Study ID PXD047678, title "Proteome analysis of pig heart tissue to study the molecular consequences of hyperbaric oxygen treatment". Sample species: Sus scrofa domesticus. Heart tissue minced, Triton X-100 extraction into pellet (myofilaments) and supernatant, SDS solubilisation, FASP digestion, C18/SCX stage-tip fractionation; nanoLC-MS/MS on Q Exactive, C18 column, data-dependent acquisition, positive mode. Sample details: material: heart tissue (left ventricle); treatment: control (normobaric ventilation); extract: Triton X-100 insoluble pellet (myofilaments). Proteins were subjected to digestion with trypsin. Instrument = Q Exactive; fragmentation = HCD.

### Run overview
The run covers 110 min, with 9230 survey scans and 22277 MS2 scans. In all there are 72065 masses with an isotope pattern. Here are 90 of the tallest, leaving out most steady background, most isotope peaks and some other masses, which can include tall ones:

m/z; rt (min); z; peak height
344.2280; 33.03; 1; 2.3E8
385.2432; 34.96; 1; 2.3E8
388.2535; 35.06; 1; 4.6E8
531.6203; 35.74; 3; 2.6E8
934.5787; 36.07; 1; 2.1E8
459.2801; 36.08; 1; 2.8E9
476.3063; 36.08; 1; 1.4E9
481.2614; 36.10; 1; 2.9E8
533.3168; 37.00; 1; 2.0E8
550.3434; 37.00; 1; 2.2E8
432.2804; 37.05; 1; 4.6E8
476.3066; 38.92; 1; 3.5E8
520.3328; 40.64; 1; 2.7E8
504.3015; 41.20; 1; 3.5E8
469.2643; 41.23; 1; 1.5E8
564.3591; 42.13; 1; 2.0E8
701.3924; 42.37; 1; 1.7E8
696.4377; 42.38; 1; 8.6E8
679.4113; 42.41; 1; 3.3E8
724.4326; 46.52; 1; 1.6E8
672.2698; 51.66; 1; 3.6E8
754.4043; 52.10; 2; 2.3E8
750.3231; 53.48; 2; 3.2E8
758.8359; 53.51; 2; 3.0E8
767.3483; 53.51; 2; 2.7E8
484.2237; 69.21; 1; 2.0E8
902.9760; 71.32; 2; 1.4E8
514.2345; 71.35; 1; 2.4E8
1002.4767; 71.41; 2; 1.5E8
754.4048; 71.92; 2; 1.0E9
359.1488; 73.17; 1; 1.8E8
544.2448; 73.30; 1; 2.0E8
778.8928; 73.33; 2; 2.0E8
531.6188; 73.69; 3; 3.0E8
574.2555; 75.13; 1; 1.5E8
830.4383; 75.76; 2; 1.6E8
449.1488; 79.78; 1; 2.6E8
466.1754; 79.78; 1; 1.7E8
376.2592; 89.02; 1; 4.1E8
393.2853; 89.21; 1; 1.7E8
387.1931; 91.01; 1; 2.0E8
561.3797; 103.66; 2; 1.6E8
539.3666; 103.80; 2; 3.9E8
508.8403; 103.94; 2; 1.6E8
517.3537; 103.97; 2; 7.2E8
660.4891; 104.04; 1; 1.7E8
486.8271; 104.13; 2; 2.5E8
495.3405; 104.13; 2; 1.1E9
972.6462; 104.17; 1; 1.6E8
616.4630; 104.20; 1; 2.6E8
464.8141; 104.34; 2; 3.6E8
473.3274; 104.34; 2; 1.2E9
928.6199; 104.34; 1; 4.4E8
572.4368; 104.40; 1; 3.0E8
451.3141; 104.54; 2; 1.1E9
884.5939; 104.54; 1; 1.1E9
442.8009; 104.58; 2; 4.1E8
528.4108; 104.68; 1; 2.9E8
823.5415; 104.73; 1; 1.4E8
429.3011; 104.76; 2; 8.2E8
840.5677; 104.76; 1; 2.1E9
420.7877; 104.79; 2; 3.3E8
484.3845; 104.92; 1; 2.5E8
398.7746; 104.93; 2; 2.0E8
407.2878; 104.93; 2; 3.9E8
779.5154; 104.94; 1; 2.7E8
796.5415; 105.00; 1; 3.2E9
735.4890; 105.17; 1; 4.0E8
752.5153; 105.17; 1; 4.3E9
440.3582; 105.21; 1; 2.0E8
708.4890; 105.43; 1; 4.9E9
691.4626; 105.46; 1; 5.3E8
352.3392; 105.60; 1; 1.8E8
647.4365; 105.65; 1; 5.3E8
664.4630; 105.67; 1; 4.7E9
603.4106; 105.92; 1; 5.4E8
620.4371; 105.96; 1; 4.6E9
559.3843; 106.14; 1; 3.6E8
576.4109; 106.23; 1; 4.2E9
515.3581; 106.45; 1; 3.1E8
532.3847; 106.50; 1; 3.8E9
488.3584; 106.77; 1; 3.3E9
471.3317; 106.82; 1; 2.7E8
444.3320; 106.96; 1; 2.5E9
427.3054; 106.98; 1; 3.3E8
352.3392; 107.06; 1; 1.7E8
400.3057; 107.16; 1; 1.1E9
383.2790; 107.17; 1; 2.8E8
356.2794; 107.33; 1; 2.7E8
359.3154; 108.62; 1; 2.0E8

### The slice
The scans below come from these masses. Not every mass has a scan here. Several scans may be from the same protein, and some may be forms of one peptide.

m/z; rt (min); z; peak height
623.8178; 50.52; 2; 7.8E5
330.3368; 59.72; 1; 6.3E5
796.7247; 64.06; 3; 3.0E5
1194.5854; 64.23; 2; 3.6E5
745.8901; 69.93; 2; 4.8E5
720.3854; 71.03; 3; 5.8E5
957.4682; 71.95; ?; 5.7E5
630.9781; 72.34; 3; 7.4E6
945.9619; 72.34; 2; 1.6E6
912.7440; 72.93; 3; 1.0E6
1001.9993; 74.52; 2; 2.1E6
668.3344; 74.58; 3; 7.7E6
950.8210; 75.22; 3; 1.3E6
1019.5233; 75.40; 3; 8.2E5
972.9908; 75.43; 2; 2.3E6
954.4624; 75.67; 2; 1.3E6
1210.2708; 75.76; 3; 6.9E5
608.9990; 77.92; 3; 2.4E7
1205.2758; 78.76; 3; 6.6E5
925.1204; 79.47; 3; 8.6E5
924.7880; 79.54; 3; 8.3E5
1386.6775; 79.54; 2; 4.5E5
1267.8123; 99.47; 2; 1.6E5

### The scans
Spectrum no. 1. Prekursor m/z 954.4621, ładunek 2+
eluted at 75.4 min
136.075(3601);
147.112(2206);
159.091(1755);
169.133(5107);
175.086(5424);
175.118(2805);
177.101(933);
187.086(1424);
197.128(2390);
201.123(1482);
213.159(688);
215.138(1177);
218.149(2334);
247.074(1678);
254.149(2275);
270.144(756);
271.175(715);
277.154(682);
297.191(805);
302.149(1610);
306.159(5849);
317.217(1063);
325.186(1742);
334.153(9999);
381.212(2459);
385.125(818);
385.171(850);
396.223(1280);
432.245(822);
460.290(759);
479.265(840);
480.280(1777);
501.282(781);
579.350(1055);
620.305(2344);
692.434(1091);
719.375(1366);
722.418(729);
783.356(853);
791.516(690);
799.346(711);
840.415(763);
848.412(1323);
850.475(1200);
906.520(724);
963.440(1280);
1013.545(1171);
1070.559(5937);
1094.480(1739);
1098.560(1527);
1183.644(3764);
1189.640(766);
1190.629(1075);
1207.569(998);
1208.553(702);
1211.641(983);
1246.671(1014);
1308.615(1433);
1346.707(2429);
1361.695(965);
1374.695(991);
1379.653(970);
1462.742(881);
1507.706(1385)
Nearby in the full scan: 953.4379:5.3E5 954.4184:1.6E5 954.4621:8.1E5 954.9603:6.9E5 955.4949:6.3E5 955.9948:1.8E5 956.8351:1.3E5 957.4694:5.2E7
Proposed peptides:
#1 GFPVGAATLMDEVGMDVAK 0.99
From: Trifunctional enzyme subunit alpha, mitochondrial (HADHA, Q29554)
Labelled peaks: [(620.31, "y(6)"), (218.15, "y(2)"), (254.15, "int. PVG"), (147.11, "y(1)"), (325.19, "int. PVGA"), (1094.48, "y(10)"), (302.15, "b(3)"), (201.12, "y(2)-17"), (1308.62, "y(12)"), (187.09, "b(2)-18"), (1507.71, "y(15)"), (719.38, "y(7)"), (848.41, "y(8)"), (396.22, "int. PVGAA"), (963.44, "y(9)"), (317.22, "y(3)"), (1207.57, "y(11)"), (1379.65, "y(13)"), (177.10, "a(2)"), (432.25, "y(4)")]

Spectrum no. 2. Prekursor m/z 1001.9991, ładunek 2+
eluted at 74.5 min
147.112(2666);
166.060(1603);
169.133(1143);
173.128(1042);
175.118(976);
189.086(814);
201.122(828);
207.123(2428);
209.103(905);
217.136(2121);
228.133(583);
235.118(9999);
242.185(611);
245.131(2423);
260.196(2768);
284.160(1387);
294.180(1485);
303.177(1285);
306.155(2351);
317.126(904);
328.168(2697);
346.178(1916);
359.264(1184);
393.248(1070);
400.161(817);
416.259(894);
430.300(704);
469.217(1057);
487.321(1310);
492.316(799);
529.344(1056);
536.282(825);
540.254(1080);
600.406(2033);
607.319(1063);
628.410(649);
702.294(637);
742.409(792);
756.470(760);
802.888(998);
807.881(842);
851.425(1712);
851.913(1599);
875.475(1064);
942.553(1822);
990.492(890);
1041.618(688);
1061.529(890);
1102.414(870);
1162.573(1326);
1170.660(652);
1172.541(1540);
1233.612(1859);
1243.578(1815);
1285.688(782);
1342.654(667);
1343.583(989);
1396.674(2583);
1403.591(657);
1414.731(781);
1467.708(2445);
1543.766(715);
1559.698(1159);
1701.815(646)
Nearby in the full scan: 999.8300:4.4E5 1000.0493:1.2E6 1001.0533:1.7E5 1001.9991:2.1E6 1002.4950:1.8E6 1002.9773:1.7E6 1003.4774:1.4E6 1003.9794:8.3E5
Proposed peptides:
#1 STIPHAYATADC(+57.02)DLGAVLK 0.99
From: Dihydrolipoamide acetyltransferase component of pyruvate dehydrogenase complex (A0A8D1H897)
Labelled peaks: [(260.20, "y(2)"), (147.11, "y(1)"), (1396.67, "y(13)"), (1467.71, "y(14)"), (306.16, "int. PHA"), (600.41, "y(6)"), (1233.61, "y(12)"), (284.16, "b(3)-18"), (1162.57, "y(11)"), (487.32, "y(5)"), (359.26, "y(3)"), (540.25, "int. PHAYA"), (607.32, "b(6)"), (469.22, "int. PHAY"), (802.89, "y(15)^2+"), (990.49, "y(9)"), (1061.53, "y(10)"), (536.28, "b(5)"), (189.09, "b(2)"), (430.30, "y(4)"), (1403.59, "b(13)"), (1701.82, "y(16)"), (702.29, "b(13)^2+"), (242.19, "y(2)-18"), (228.13, "int. GAV")]

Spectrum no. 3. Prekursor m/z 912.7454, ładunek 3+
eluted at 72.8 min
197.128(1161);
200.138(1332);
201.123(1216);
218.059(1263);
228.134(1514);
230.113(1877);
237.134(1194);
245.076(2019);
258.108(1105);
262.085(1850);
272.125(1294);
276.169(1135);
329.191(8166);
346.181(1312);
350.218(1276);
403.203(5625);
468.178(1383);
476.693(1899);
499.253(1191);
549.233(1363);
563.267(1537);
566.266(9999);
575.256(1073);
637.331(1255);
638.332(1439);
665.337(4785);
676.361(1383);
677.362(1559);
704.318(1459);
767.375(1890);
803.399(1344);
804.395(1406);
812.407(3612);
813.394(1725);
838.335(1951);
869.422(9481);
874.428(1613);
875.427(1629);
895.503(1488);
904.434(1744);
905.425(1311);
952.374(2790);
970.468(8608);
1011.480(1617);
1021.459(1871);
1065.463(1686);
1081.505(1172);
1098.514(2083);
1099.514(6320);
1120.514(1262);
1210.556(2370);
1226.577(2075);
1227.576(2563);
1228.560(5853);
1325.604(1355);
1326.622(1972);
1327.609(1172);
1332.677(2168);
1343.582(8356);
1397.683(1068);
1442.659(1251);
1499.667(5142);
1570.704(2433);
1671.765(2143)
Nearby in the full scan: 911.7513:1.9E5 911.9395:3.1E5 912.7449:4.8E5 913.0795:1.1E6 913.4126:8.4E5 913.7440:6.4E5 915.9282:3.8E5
Proposed peptides:
#1 NM(+15.99)KDEGFNITAGVDEETGFVYGGNR 0.99
From: Glycogen debranching enzyme (A0A8D2C351)
Labelled peaks: [(566.27, "y(5)"), (869.42, "y(8)"), (970.47, "y(9)"), (1343.58, "y(12)"), (1099.51, "y(10)"), (1228.56, "y(11)"), (403.20, "y(4)"), (1499.67, "y(14)"), (665.34, "y(6)"), (812.41, "y(7)"), (952.37, "b(8)"), (1570.70, "y(15)"), (1210.56, "y(11)-18"), (1671.77, "y(16)"), (245.08, "int. DE"), (838.34, "b(7)"), (476.69, "b(8)^2+"), (230.11, "int. TAG"), (262.09, "b(2)"), (1065.46, "b(9)"), (228.13, "int. NI"), (468.18, "b(8)-17^2+"), (549.23, "y(5)-17"), (200.14, "int. NI-28"), (346.18, "y(3)"), (272.13, "int. GVD"), (1442.66, "y(13)"), (1081.51, "y(10)-18")]

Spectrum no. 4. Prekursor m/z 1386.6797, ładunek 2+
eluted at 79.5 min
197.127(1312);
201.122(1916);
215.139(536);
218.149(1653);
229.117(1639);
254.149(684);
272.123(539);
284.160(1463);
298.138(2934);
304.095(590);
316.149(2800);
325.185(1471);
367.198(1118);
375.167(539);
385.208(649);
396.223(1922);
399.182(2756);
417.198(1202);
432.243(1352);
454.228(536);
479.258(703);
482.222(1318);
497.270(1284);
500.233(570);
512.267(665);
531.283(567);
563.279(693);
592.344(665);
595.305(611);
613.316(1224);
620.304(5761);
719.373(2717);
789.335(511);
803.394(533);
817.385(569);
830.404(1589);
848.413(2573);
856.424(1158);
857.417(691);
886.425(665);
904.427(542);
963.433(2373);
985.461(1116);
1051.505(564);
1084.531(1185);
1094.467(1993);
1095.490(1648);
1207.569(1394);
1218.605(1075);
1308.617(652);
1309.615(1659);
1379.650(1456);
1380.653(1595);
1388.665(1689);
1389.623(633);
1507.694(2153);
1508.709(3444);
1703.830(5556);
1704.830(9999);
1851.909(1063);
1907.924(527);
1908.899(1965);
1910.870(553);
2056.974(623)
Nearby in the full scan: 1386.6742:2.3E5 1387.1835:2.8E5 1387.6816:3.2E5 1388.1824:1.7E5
Compared with scan 1, the neutral mass is about 864.44 Da heavier. The peaks in common include scan 1's y(7), y(8), y(9), y(10), y(11), y(12), y(13) and y(15).
Proposed peptides:
#1 LDSLTTSFGFPVGAATLMDEVGMDVAK 0.98
From: Trifunctional enzyme subunit alpha, mitochondrial (HADHA, Q29554)
Labelled peaks: [(1704.83, "y(17) 13C"), (620.30, "y(6)"), (1703.83, "y(17)"), (1508.71, "y(15) 13C"), (298.14, "b(3)-18"), (316.15, "b(3)"), (719.37, "y(7)"), (848.41, "y(8)"), (963.43, "y(9)"), (1507.69, "y(15)"), (1094.47, "y(10)"), (396.22, "int. PVGAA"), (201.12, "a(2)"), (218.15, "y(2)"), (229.12, "b(2)"), (1380.65, "y(13) 13C"), (830.40, "y(8)-18"), (325.19, "int. PVGA"), (1379.65, "y(13)"), (1207.57, "y(11)"), (432.24, "y(4)"), (197.13, "int. PV"), (497.27, "int. PVGAAT"), (613.32, "b(6)-18"), (417.20, "int. DSLT"), (563.28, "y(5)"), (254.15, "int. PVG"), (512.27, "b(5)-18"), (1308.62, "y(12)"), (304.10, "int. GMD"), (1051.51, "b(10)-18"), (904.43, "b(9)-18"), (215.14, "int. LT"), (1907.92, "y(19)")]

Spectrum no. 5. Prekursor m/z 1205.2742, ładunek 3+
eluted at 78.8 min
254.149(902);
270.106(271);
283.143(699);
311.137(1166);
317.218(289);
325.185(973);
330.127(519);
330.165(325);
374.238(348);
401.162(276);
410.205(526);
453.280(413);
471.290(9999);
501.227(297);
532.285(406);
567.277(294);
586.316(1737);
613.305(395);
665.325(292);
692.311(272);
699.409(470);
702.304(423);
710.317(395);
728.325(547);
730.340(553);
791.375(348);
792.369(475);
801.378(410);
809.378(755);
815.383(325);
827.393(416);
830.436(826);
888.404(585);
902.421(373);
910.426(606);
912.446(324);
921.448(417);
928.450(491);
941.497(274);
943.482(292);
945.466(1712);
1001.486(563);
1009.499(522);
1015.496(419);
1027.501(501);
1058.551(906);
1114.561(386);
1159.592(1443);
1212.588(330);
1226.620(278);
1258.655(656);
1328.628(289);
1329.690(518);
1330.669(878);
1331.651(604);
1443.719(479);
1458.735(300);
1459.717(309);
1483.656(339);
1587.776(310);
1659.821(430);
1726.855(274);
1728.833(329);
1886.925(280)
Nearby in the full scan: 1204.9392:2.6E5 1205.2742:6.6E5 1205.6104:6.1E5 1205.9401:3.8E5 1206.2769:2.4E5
Proposed peptides:
#1 YFVSSGSVTVNADSSVQLLAEEAVTLDMLDPGVAK at M+1 0.99
From: ATP synthase F(1) complex subunit delta, mitochondrial (A0A8D1ULM4)
Labelled peaks: [(471.29, "y(5)"), (586.32, "y(6)"), (945.47, "y(9)"), (1159.59, "y(11)"), (311.14, "b(2)"), (325.19, "int. PGVA"), (1058.55, "y(10)"), (254.15, "int. PGV"), (830.44, "y(8)"), (809.38, "b(8)-18"), (283.14, "a(2)"), (1258.66, "y(12)"), (910.43, "b(9)-18"), (728.33, "b(7)"), (410.21, "b(3)"), (1009.50, "b(10)-18"), (330.13, "int. AEE"), (1329.69, "y(13)"), (1027.50, "b(10)"), (928.45, "b(9)"), (699.41, "y(7)"), (827.39, "b(8)"), (710.32, "b(7)-18"), (374.24, "y(4)"), (1483.66, "b(15)-18"), (1212.59, "b(12)"), (1728.83, "b(17)"), (330.17, "int. TLD"), (1587.78, "y(15)"), (1458.74, "y(14)"), (317.22, "y(3)"), (401.16, "int. AEEA"), (270.11, "int. DPG")]

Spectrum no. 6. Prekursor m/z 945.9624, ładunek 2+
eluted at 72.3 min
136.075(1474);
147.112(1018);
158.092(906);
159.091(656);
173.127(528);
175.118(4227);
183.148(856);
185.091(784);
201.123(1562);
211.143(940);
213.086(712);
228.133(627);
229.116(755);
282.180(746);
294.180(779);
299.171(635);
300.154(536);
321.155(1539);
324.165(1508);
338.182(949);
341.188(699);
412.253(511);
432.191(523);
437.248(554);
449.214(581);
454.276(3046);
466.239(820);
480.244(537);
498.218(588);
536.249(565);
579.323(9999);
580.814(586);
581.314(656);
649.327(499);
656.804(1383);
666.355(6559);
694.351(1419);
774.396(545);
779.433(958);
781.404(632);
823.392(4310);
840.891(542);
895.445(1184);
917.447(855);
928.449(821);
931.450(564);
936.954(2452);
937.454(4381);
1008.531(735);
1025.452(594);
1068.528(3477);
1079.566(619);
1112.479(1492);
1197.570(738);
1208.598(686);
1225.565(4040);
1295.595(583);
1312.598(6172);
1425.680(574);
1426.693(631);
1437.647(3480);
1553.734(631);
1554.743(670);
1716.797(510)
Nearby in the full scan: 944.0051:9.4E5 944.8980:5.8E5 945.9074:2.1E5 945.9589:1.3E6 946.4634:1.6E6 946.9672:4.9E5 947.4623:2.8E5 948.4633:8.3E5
Proposed peptides:
#1 IPSRPDISSDEDIQYR 0.99
From: Trifunctional enzyme subunit alpha, mitochondrial (HADHA, Q29554)
Labelled peaks: [(579.32, "y(4)"), (666.36, "b(6)"), (1312.60, "b(12)"), (937.45, "precursor-17^2+"), (823.39, "y(6)"), (175.12, "y(1)"), (1225.57, "y(10)"), (1437.65, "y(12)"), (1068.53, "b(10)"), (454.28, "b(4)"), (936.95, "precursor-18^2+"), (201.12, "int. IS"), (321.16, "y(2)-17"), (1112.48, "y(9)"), (136.08, "imm. Y"), (694.35, "y(5)"), (656.80, "b(12)^2+"), (779.43, "b(7)"), (338.18, "y(2)"), (211.14, "b(2)"), (158.09, "y(1)-17"), (183.15, "a(2)"), (466.24, "y(3)"), (185.09, "int. PS"), (229.12, "int. DI"), (1197.57, "b(11)"), (213.09, "int. PD"), (1554.74, "b(14) 13C"), (1426.69, "b(13) 13C"), (1553.73, "b(14)"), (1025.45, "y(8)"), (449.21, "y(3)-17"), (1425.68, "b(13)"), (437.25, "b(4)-17"), (840.89, "y(14)^2+"), (173.13, "int. IS-28"), (1716.80, "b(15)"), (649.33, "b(6)-17")]

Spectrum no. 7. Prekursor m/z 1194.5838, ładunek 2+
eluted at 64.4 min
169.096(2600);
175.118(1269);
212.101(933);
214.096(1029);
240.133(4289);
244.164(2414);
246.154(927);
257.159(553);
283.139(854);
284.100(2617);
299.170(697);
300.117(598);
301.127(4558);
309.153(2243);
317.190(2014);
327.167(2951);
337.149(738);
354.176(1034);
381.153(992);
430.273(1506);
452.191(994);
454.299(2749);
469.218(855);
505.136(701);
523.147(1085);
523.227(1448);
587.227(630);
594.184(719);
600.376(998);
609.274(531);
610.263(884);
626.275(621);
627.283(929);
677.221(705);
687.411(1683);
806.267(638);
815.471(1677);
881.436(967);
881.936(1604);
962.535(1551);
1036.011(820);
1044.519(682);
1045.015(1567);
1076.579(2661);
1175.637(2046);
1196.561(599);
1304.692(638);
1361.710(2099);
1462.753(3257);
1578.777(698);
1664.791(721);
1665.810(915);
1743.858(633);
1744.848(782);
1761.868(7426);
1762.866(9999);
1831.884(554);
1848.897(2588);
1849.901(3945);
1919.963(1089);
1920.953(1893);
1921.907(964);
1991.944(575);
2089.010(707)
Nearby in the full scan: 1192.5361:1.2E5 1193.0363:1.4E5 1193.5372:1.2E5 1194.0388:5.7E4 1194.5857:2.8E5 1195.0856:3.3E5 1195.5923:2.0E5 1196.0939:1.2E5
Proposed peptides:
#1 WNPAASPSDTGEVNFQSGIIAAR 0.99
From: Glycogen debranching enzyme (A0A8D2C351)
Labelled peaks: [(1762.87, "y(17) 13C"), (1761.87, "y(17)"), (301.13, "b(2)"), (240.13, "int. PAA"), (1849.90, "y(18) 13C"), (1462.75, "y(14)"), (327.17, "int. PAAS"), (1076.58, "y(10)"), (284.10, "b(2)-17"), (169.10, "int. PA"), (1848.90, "y(18)"), (1361.71, "y(13)"), (1175.64, "y(11)"), (317.19, "y(3)"), (687.41, "y(7)"), (815.47, "y(8)"), (881.94, "y(17)^2+ 13C"), (1045.02, "y(21)^2+ 13C"), (962.54, "y(9)"), (430.27, "y(4)"), (523.23, "b(5)-17"), (175.12, "y(1)"), (354.18, "int. NPAA"), (600.38, "y(6)"), (452.19, "b(4)-17"), (381.15, "b(3)-17"), (881.44, "y(17)^2+"), (212.10, "int. NP"), (627.28, "b(6)"), (246.15, "y(2)"), (610.26, "b(6)-17"), (469.22, "b(4)"), (283.14, "int. NPA"), (1036.01, "y(21)-17^2+"), (1744.85, "y(17)-17"), (1664.79, "y(16)"), (1044.52, "y(21)^2+"), (1304.69, "y(12)"), (1743.86, "y(17)-18"), (587.23, "int. PSDTGE"), (300.12, "int. PSD"), (1831.88, "y(18)-17"), (609.27, "b(6)-18")]

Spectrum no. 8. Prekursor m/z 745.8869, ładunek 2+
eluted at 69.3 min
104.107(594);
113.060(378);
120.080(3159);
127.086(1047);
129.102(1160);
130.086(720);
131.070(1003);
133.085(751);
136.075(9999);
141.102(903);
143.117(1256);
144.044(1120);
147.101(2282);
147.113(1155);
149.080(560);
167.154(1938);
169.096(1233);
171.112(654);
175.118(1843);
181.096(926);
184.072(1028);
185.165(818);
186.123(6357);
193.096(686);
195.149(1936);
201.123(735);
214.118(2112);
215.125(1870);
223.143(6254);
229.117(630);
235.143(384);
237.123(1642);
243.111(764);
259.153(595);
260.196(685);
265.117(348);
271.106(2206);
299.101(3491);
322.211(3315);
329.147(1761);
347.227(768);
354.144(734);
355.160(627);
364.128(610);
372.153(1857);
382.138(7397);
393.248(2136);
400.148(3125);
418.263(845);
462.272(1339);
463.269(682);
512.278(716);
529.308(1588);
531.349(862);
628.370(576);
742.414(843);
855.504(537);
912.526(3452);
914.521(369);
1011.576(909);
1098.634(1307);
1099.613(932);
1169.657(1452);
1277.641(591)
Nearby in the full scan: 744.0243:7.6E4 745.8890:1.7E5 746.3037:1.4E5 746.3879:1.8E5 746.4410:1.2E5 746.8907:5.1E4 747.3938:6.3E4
Proposed peptides:
#1 NVNSDTESILASLK 0.90
From: Trifunctional enzyme subunit alpha, mitochondrial (HADHA, Q29554)
Labelled peaks: [(186.12, "a(2)"), (214.12, "b(2)"), (129.10, "y(1)-18"), (147.11, "y(1)"), (531.35, "y(5)"), (418.26, "y(4)"), (347.23, "y(3)"), (130.09, "y(1)-17"), (260.20, "y(2)"), (1277.64, "y(12)")]

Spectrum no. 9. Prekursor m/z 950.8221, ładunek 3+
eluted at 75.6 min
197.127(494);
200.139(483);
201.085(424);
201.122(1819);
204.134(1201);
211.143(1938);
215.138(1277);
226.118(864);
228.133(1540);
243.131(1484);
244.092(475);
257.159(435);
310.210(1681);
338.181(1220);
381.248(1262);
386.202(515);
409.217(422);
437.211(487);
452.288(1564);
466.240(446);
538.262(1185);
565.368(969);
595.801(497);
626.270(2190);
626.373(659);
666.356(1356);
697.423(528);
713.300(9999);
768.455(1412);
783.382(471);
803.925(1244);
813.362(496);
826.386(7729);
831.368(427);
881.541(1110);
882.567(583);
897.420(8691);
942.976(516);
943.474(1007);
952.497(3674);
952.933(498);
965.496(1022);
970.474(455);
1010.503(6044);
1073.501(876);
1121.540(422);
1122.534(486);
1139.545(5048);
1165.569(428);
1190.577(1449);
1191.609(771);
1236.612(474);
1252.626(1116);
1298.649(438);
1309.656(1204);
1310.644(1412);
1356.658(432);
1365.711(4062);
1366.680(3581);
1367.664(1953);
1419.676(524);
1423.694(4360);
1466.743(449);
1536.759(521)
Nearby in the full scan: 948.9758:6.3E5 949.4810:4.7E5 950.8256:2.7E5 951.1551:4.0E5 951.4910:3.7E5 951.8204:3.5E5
Proposed peptides:
#1 STKPIVAAIN(+0.98)GTC(+57.02)LGGGLELAISC(+57.02)QYR 0.85
From: Trifunctional enzyme subunit alpha, mitochondrial (HADHA, Q29554)
Labelled peaks: [(713.30, "y(5)"), (897.42, "y(7)"), (826.39, "y(6)"), (1010.50, "y(8)"), (1139.55, "y(9)"), (1423.69, "y(13)"), (1366.68, "y(12)"), (626.27, "y(4)"), (211.14, "int. PI"), (201.12, "int. IS"), (310.21, "int. PIV"), (452.29, "int. PIVAA"), (228.13, "int. LGG"), (243.13, "int. LE"), (768.46, "b(8)"), (215.14, "int. LE-28"), (381.25, "int. PIVA"), (338.18, "y(2)"), (1309.66, "y(11)"), (1252.63, "y(10)"), (881.54, "b(9)"), (565.37, "int. PIVAAI"), (697.42, "b(7)"), (1536.76, "y(14)"), (1122.53, "y(9)-17"), (1466.74, "b(15)-18"), (466.24, "y(3)"), (1121.54, "y(9)-18")]

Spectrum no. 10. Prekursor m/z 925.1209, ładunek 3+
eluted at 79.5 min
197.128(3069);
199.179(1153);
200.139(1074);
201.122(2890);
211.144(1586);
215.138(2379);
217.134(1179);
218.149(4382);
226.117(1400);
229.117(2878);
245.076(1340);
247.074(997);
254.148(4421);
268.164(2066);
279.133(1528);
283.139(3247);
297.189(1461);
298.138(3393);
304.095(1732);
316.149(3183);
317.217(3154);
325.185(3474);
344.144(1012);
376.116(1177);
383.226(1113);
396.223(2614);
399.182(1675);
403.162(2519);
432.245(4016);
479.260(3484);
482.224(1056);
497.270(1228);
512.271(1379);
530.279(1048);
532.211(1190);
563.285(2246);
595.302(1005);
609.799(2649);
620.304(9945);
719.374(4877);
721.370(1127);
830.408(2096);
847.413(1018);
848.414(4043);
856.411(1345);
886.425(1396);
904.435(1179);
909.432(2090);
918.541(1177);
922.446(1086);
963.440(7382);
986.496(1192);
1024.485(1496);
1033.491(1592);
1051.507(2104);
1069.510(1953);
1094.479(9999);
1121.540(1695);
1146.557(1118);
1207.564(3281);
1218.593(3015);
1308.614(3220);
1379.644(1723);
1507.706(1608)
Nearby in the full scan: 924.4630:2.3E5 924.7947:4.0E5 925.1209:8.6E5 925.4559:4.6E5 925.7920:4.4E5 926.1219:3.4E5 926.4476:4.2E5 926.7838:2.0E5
Proposed peptides:
#1 LDSLTTSFGFPVGAATLMDEVGMDVAK at M+1 0.99
From: Trifunctional enzyme subunit alpha, mitochondrial (HADHA, Q29554)
Labelled peaks: [(1094.48, "y(10)"), (620.30, "y(6)"), (963.44, "y(9)"), (719.37, "y(7)"), (254.15, "int. PVG"), (218.15, "y(2)"), (848.41, "y(8)"), (432.25, "y(4)"), (325.19, "int. PVGA"), (298.14, "b(3)-18"), (1207.56, "y(11)"), (1308.61, "y(12)"), (316.15, "b(3)"), (317.22, "y(3)"), (197.13, "int. PV"), (201.12, "a(2)"), (229.12, "b(2)"), (396.22, "int. PVGAA"), (403.16, "int. VGMD"), (215.14, "int. LT"), (563.29, "y(5)"), (1051.51, "b(10)-18"), (830.41, "y(8)-18"), (1069.51, "b(10)"), (304.10, "int. GMD"), (1379.64, "y(13)"), (1507.71, "y(15)"), (512.27, "b(5)-18"), (245.08, "int. DE"), (497.27, "int. PVGAAT"), (904.44, "b(9)-18"), (376.12, "int. MDE"), (922.45, "b(9)"), (200.14, "y(2)-18"), (482.22, "y(9)^2+"), (530.28, "b(5)"), (847.41, "b(8)-18"), (344.14, "int. DEV"), (247.07, "int. MD")]

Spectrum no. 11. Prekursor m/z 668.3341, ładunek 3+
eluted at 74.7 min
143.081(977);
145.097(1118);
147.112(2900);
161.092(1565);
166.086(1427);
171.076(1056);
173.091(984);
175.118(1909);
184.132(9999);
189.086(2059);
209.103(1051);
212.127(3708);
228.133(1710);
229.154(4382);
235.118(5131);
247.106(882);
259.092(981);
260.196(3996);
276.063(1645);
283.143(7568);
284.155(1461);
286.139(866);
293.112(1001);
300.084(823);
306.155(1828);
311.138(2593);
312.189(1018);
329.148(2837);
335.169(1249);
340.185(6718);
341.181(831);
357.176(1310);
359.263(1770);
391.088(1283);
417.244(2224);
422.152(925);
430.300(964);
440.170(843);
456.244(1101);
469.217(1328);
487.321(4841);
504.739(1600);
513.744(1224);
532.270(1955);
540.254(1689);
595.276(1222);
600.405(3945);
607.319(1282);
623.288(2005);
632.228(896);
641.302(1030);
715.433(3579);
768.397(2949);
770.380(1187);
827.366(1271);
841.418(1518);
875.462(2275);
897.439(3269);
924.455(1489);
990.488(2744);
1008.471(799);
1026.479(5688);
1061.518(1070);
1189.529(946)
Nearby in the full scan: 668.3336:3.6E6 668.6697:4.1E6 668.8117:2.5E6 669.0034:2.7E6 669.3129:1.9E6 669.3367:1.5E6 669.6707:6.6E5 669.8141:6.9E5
The same neutral mass as scan 2, in a different charge state and at about the same time. Recurring here: that scan's y(1), y(2), y(3), y(4), y(5), y(6), y(9) and y(10).
Proposed peptides:
#1 STIPHAYATADC(+57.02)DLGAVLK 0.99
From: Dihydrolipoamide acetyltransferase component of pyruvate dehydrogenase complex (A0A8D1H897)
Labelled peaks: [(487.32, "y(5)"), (260.20, "y(2)"), (600.41, "y(6)"), (715.43, "y(7)"), (147.11, "y(1)"), (990.49, "y(9)"), (875.46, "y(8)"), (189.09, "b(2)"), (306.16, "int. PHA"), (359.26, "y(3)"), (228.13, "int. GAV"), (540.25, "int. PHAYA"), (161.09, "a(2)"), (841.42, "b(8)"), (924.46, "b(9)-18"), (469.22, "int. PHAY"), (357.18, "int. DLGA"), (391.09, "int. DC(+57.02)D"), (607.32, "b(6)"), (770.38, "b(7)"), (1061.52, "y(10)"), (171.08, "b(2)-18"), (641.30, "int. PHAYAT"), (312.19, "int. TIP"), (430.30, "y(4)"), (286.14, "int. DLG")]

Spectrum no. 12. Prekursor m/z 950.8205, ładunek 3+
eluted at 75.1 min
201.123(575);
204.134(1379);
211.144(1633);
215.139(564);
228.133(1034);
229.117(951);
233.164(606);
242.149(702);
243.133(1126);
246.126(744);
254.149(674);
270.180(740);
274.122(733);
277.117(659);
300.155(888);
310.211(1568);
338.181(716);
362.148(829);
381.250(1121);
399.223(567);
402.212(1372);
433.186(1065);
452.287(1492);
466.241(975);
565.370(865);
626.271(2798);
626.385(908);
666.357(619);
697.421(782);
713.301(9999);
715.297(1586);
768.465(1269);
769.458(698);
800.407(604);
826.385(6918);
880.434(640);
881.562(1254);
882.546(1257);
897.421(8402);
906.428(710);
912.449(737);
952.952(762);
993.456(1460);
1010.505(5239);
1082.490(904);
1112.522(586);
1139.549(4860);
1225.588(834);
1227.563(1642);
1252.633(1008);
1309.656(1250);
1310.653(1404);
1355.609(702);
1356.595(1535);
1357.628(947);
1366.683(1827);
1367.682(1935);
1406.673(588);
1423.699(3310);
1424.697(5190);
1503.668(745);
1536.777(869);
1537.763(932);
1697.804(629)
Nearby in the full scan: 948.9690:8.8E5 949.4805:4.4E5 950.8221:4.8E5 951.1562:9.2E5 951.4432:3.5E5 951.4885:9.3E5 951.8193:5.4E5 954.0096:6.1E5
Same precursor as scan 9. The peaks in common include scan 9's y(7), y(8), y(9), y(10), y(11), y(12), y(13) and y(14).
Proposed peptides:
#1 STKPIVAAIN(+0.98)GTC(+57.02)LGGGLELAISC(+57.02)QYR 0.90
From: Trifunctional enzyme subunit alpha, mitochondrial (HADHA, Q29554)
Labelled peaks: [(713.30, "y(5)"), (897.42, "y(7)"), (826.39, "y(6)"), (1010.51, "y(8)"), (1424.70, "y(13) 13C"), (1139.55, "y(9)"), (1423.70, "y(13)"), (626.27, "y(4)"), (1367.68, "y(12) 13C"), (1366.68, "y(12)"), (211.14, "int. PI"), (310.21, "int. PIV"), (452.29, "int. PIVAA"), (1310.65, "y(11) 13C"), (768.47, "b(8)"), (1309.66, "y(11)"), (243.13, "int. LE"), (381.25, "int. PIVA"), (228.13, "int. LGG"), (1252.63, "y(10)"), (466.24, "y(3)"), (229.12, "int. IN(+0.98)"), (626.39, "b(6)"), (300.16, "b(3)-17"), (1536.78, "y(14)"), (565.37, "int. PIVAAI"), (697.42, "b(7)"), (246.13, "int. C(+57.02)L-28"), (274.12, "int. C(+57.02)L"), (338.18, "y(2)"), (242.15, "int. VAA"), (1406.67, "y(13)-17"), (201.12, "int. IS"), (215.14, "int. LE-28")]

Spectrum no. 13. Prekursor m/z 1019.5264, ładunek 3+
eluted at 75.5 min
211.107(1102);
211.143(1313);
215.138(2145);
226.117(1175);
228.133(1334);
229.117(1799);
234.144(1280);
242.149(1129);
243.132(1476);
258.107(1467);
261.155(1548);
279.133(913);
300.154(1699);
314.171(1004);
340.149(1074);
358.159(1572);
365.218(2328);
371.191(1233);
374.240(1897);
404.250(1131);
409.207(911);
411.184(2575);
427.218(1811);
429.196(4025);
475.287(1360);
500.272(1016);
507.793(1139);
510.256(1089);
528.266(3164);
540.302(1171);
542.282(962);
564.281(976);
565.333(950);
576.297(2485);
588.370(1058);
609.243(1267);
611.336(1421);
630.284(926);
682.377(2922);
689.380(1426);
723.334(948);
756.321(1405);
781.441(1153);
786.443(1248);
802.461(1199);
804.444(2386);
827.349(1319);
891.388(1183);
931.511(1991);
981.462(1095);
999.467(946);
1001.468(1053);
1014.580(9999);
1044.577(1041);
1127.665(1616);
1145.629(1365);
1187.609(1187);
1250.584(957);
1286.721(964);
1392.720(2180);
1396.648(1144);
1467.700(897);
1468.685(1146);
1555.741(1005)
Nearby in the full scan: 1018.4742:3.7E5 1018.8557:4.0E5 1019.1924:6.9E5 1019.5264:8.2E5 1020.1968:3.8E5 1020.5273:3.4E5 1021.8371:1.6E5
Proposed peptides:
#1 EVEAVIPDHC(+57.02)VFASNTSALPISEIAAVSK at M+2 0.85
From: Trifunctional enzyme subunit alpha, mitochondrial (HADHA, Q29554)
Labelled peaks: [(1014.58, "y(10)"), (429.20, "b(4)"), (528.27, "b(5)"), (411.18, "b(4)-18"), (804.44, "y(8)"), (427.22, "int. PISE"), (229.12, "b(2)"), (300.15, "int. VEA"), (1127.67, "y(11)"), (358.16, "b(3)"), (611.34, "int. PISEIA"), (475.29, "y(5)"), (234.14, "y(2)"), (609.24, "int. PDHC(+57.02)V"), (540.30, "int. PISEI"), (1396.65, "b(12)"), (507.79, "y(10)^2+"), (404.25, "y(4)"), (242.15, "int. AAV"), (211.11, "b(2)-18"), (510.26, "b(5)-18"), (340.15, "b(3)-18"), (588.37, "y(6)"), (500.27, "a(5)"), (314.17, "int. EIA"), (1467.70, "b(13)")]

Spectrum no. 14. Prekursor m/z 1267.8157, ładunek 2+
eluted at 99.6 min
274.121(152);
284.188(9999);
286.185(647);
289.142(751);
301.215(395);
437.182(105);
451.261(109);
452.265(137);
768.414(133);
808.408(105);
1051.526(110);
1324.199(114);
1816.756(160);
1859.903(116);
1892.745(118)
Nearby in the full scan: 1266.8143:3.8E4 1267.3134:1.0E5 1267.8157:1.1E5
Proposed peptides: none found

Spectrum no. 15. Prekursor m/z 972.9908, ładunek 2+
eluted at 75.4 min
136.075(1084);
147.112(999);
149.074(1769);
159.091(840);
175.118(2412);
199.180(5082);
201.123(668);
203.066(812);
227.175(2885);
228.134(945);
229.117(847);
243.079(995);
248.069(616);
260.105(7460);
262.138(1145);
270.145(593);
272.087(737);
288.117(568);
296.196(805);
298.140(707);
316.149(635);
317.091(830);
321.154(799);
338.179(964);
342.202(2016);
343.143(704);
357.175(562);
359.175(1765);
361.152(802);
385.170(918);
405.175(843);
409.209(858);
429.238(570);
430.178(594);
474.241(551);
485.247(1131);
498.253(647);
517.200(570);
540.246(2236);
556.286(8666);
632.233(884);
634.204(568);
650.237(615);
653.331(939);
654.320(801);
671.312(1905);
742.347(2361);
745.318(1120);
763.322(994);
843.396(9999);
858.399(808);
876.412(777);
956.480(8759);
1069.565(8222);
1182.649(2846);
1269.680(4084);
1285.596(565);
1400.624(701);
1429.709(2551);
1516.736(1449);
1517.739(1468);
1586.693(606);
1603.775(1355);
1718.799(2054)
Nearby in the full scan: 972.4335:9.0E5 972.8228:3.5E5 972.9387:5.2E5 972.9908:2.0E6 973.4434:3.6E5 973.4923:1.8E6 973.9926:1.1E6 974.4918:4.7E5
Proposed peptides:
#1 ILDSSC(+57.02)SLLITADAFYR 0.99
From: Propionate--CoA ligase (ACSS2, A0A8D1WY44)
Labelled peaks: [(843.40, "y(7)"), (956.48, "y(8)"), (556.29, "y(4)"), (1069.57, "y(9)"), (199.18, "a(2)"), (1269.68, "y(11)"), (227.18, "b(2)"), (1182.65, "y(10)"), (1429.71, "y(12)"), (175.12, "y(1)"), (742.35, "y(6)"), (1718.80, "y(15)"), (342.20, "b(3)"), (671.31, "y(5)"), (1517.74, "y(13) 13C"), (1516.74, "y(13)"), (1603.78, "y(14)"), (485.25, "y(3)"), (745.32, "b(7)-18"), (136.08, "imm. Y"), (763.32, "b(7)"), (338.18, "y(2)"), (229.12, "int. LD"), (405.18, "int. ADAF"), (203.07, "int. DS"), (858.40, "b(8)-18"), (361.15, "int. C(+57.02)SL"), (321.15, "y(2)-17"), (876.41, "b(8)"), (298.14, "int. LDS-18"), (343.14, "int. C(+57.02)SL-18"), (201.12, "int. SL"), (498.25, "b(5)-18"), (316.15, "int. LDS"), (248.07, "int. SC(+57.02)"), (288.12, "int. TAD")]

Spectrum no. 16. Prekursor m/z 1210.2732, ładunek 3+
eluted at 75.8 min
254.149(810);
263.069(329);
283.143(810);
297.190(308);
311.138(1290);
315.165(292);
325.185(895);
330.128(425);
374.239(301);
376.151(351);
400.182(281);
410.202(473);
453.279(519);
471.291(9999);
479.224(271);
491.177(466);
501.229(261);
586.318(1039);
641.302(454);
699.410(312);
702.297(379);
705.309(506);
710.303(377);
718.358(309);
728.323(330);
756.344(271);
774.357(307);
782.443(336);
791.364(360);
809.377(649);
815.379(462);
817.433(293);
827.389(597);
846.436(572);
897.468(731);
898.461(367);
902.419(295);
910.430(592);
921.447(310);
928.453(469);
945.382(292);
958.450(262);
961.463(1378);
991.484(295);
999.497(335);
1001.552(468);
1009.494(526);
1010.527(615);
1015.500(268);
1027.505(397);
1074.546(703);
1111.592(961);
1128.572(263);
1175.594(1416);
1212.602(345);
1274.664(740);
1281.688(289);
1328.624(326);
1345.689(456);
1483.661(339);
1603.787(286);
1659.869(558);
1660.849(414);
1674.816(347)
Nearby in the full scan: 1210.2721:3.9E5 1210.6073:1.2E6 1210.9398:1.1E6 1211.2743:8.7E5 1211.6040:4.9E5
Proposed peptides:
#1 YFVSSGSVTVNADSSVQLLAEEAVTLDM(+15.99)LDPGVAK 0.99
From: ATP synthase F(1) complex subunit delta, mitochondrial (A0A8D1ULM4)
Labelled peaks: [(471.29, "y(5)"), (1175.59, "y(11)"), (961.46, "y(9)"), (311.14, "b(2)"), (586.32, "y(6)"), (1111.59, "y(11)-64"), (325.19, "int. PGVA"), (254.15, "int. PGV"), (283.14, "a(2)"), (1274.66, "y(12)"), (897.47, "y(9)-64"), (1074.55, "y(10)"), (809.38, "b(8)-18"), (827.39, "b(8)"), (910.43, "b(9)-18"), (846.44, "y(8)"), (1009.49, "b(10)-18"), (410.20, "b(3)"), (491.18, "int. DM(+15.99)LD"), (1345.69, "y(13)"), (330.13, "int. AEE"), (1027.51, "b(10)"), (376.15, "int. LDM(+15.99)"), (1674.82, "y(16)"), (1483.66, "b(15)-18"), (782.44, "y(8)-64"), (728.32, "b(7)"), (263.07, "int. DM(+15.99)"), (374.24, "y(4)"), (315.17, "int. TVN"), (1603.79, "y(15)"), (400.18, "int. VNAD"), (479.22, "b(4)-18")]

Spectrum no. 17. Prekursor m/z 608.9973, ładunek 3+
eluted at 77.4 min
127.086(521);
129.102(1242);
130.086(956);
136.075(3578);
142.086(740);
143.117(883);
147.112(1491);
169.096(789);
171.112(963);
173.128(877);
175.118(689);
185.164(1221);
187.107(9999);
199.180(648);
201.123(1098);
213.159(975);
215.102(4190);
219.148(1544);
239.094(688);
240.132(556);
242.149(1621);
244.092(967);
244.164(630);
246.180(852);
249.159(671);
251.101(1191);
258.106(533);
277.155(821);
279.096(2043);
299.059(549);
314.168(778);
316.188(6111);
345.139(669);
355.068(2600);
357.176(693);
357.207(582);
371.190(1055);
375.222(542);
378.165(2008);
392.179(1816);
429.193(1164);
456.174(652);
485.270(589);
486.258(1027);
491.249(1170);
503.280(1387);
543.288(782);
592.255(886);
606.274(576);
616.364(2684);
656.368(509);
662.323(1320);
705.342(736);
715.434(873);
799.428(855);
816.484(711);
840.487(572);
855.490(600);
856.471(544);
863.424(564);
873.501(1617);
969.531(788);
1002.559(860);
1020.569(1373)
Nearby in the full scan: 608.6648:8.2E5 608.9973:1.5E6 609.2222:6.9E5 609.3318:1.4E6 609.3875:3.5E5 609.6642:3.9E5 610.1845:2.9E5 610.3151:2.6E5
Proposed peptides:
#1 ETDQLVAVEALIHASTK 0.90
From: Unc-45 myosin chaperone B (A0A8D1GAF6)
Labelled peaks: [(147.11, "y(1)"), (129.10, "y(1)-18"), (130.09, "y(1)-17"), (969.53, "y(9)"), (543.29, "y(5)"), (456.17, "b(4)-18"), (485.27, "y(9)^2+"), (840.49, "y(8)"), (656.37, "y(6)")]

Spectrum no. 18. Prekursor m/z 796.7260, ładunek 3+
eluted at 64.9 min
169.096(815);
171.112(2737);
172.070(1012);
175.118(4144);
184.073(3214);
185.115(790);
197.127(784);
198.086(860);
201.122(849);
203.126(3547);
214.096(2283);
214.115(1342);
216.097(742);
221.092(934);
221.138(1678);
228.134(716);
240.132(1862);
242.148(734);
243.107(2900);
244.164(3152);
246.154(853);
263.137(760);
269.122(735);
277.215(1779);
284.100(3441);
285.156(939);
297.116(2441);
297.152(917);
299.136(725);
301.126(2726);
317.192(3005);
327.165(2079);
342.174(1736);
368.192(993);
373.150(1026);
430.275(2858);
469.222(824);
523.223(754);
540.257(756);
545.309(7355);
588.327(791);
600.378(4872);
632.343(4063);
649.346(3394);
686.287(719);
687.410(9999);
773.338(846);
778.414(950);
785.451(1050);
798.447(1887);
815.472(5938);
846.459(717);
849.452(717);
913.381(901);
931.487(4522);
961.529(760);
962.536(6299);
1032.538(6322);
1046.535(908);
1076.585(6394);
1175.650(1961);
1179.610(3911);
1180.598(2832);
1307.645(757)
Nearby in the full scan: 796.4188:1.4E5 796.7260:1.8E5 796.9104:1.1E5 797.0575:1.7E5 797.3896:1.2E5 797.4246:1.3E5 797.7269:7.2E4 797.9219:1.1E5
The same neutral mass as scan 7, in a different charge state and at about the same time. The peaks in common include scan 7's y(3), y(4), y(6), y(7), y(8), y(9), y(10) and y(11).
Proposed peptides:
#1 WNPAASPSDTGEVNFQSGIIAAR 0.99
From: Glycogen debranching enzyme (A0A8D2C351)
Labelled peaks: [(687.41, "y(7)"), (1076.59, "y(10)"), (962.54, "y(9)"), (815.47, "y(8)"), (600.38, "y(6)"), (175.12, "y(1)"), (284.10, "b(2)-17"), (317.19, "y(3)"), (430.28, "y(4)"), (171.11, "int. GI"), (301.13, "b(2)"), (327.17, "int. PAAS"), (1175.65, "y(11)"), (798.45, "y(8)-17"), (240.13, "int. PAA"), (214.12, "int. VN"), (198.09, "int. QS-18"), (246.15, "y(2)"), (469.22, "b(4)"), (169.10, "int. PA"), (588.33, "y(11)^2+"), (540.26, "b(5)"), (523.22, "b(5)-17"), (216.10, "int. QS")]

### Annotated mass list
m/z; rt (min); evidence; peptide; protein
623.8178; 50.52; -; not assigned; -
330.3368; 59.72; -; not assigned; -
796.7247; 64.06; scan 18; WNPAASPSDTGEVNFQSGIIAAR; Glycogen debranching enzyme (A0A8D2C351)
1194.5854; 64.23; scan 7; WNPAASPSDTGEVNFQSGIIAAR; Glycogen debranching enzyme (A0A8D2C351)
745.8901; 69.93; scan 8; NVNSDTESILASLK; HADHA
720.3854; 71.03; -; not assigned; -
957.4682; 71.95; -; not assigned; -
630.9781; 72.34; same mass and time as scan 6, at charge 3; IPSRPDISSDEDIQYR; HADHA
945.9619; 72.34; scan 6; IPSRPDISSDEDIQYR; HADHA
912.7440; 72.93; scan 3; NM(+15.99)KDEGFNITAGVDEETGFVYGGNR; Glycogen debranching enzyme (A0A8D2C351)
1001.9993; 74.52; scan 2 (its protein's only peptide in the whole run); STIPHAYATADC(+57.02)DLGAVLK; Dihydrolipoamide acetyltransferase component of pyruvate dehydrogenase complex (A0A8D1H897) (rests on one peptide)
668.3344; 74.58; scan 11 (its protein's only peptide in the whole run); STIPHAYATADC(+57.02)DLGAVLK; Dihydrolipoamide acetyltransferase component of pyruvate dehydrogenase complex (A0A8D1H897) (rests on one peptide)
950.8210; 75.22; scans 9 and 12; STKPIVAAIN(+0.98)GTC(+57.02)LGGGLELAISC(+57.02)QYR; HADHA
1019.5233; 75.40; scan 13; EVEAVIPDHC(+57.02)VFASNTSALPISEIAAVSK at M+2; HADHA
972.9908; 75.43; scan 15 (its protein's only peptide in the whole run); ILDSSC(+57.02)SLLITADAFYR; ACSS2 (rests on one peptide)
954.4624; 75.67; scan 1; GFPVGAATLMDEVGMDVAK; HADHA
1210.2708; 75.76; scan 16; YFVSSGSVTVNADSSVQLLAEEAVTLDM(+15.99)LDPGVAK; ATP synthase F(1) complex subunit delta, mitochondrial (A0A8D1ULM4)
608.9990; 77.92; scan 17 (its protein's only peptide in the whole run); ETDQLVAVEALIHASTK; Unc-45 myosin chaperone B (A0A8D1GAF6) (rests on one peptide)
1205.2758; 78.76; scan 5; YFVSSGSVTVNADSSVQLLAEEAVTLDMLDPGVAK at M+1; ATP synthase F(1) complex subunit delta, mitochondrial (A0A8D1ULM4)
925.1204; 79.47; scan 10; LDSLTTSFGFPVGAATLMDEVGMDVAK at M+1; HADHA
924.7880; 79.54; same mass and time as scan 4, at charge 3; LDSLTTSFGFPVGAATLMDEVGMDVAK; HADHA
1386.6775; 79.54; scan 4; LDSLTTSFGFPVGAATLMDEVGMDVAK; HADHA
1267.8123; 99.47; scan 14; not assigned; -

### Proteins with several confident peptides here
- Scans 1, 4, 6, 8, 9, 10, 12 and 13: 6 peptides of Trifunctional enzyme subunit alpha, mitochondrial (HADHA, Q29554). These scans cover residues 133-159, 461-489, 571-597 and 647-676 of its 763 residues.
- Scans 3, 7 and 18: 2 peptides of Glycogen debranching enzyme (A0A8D2C351). These scans cover residues 689-711 and 1238-1262 of its 1541 residues.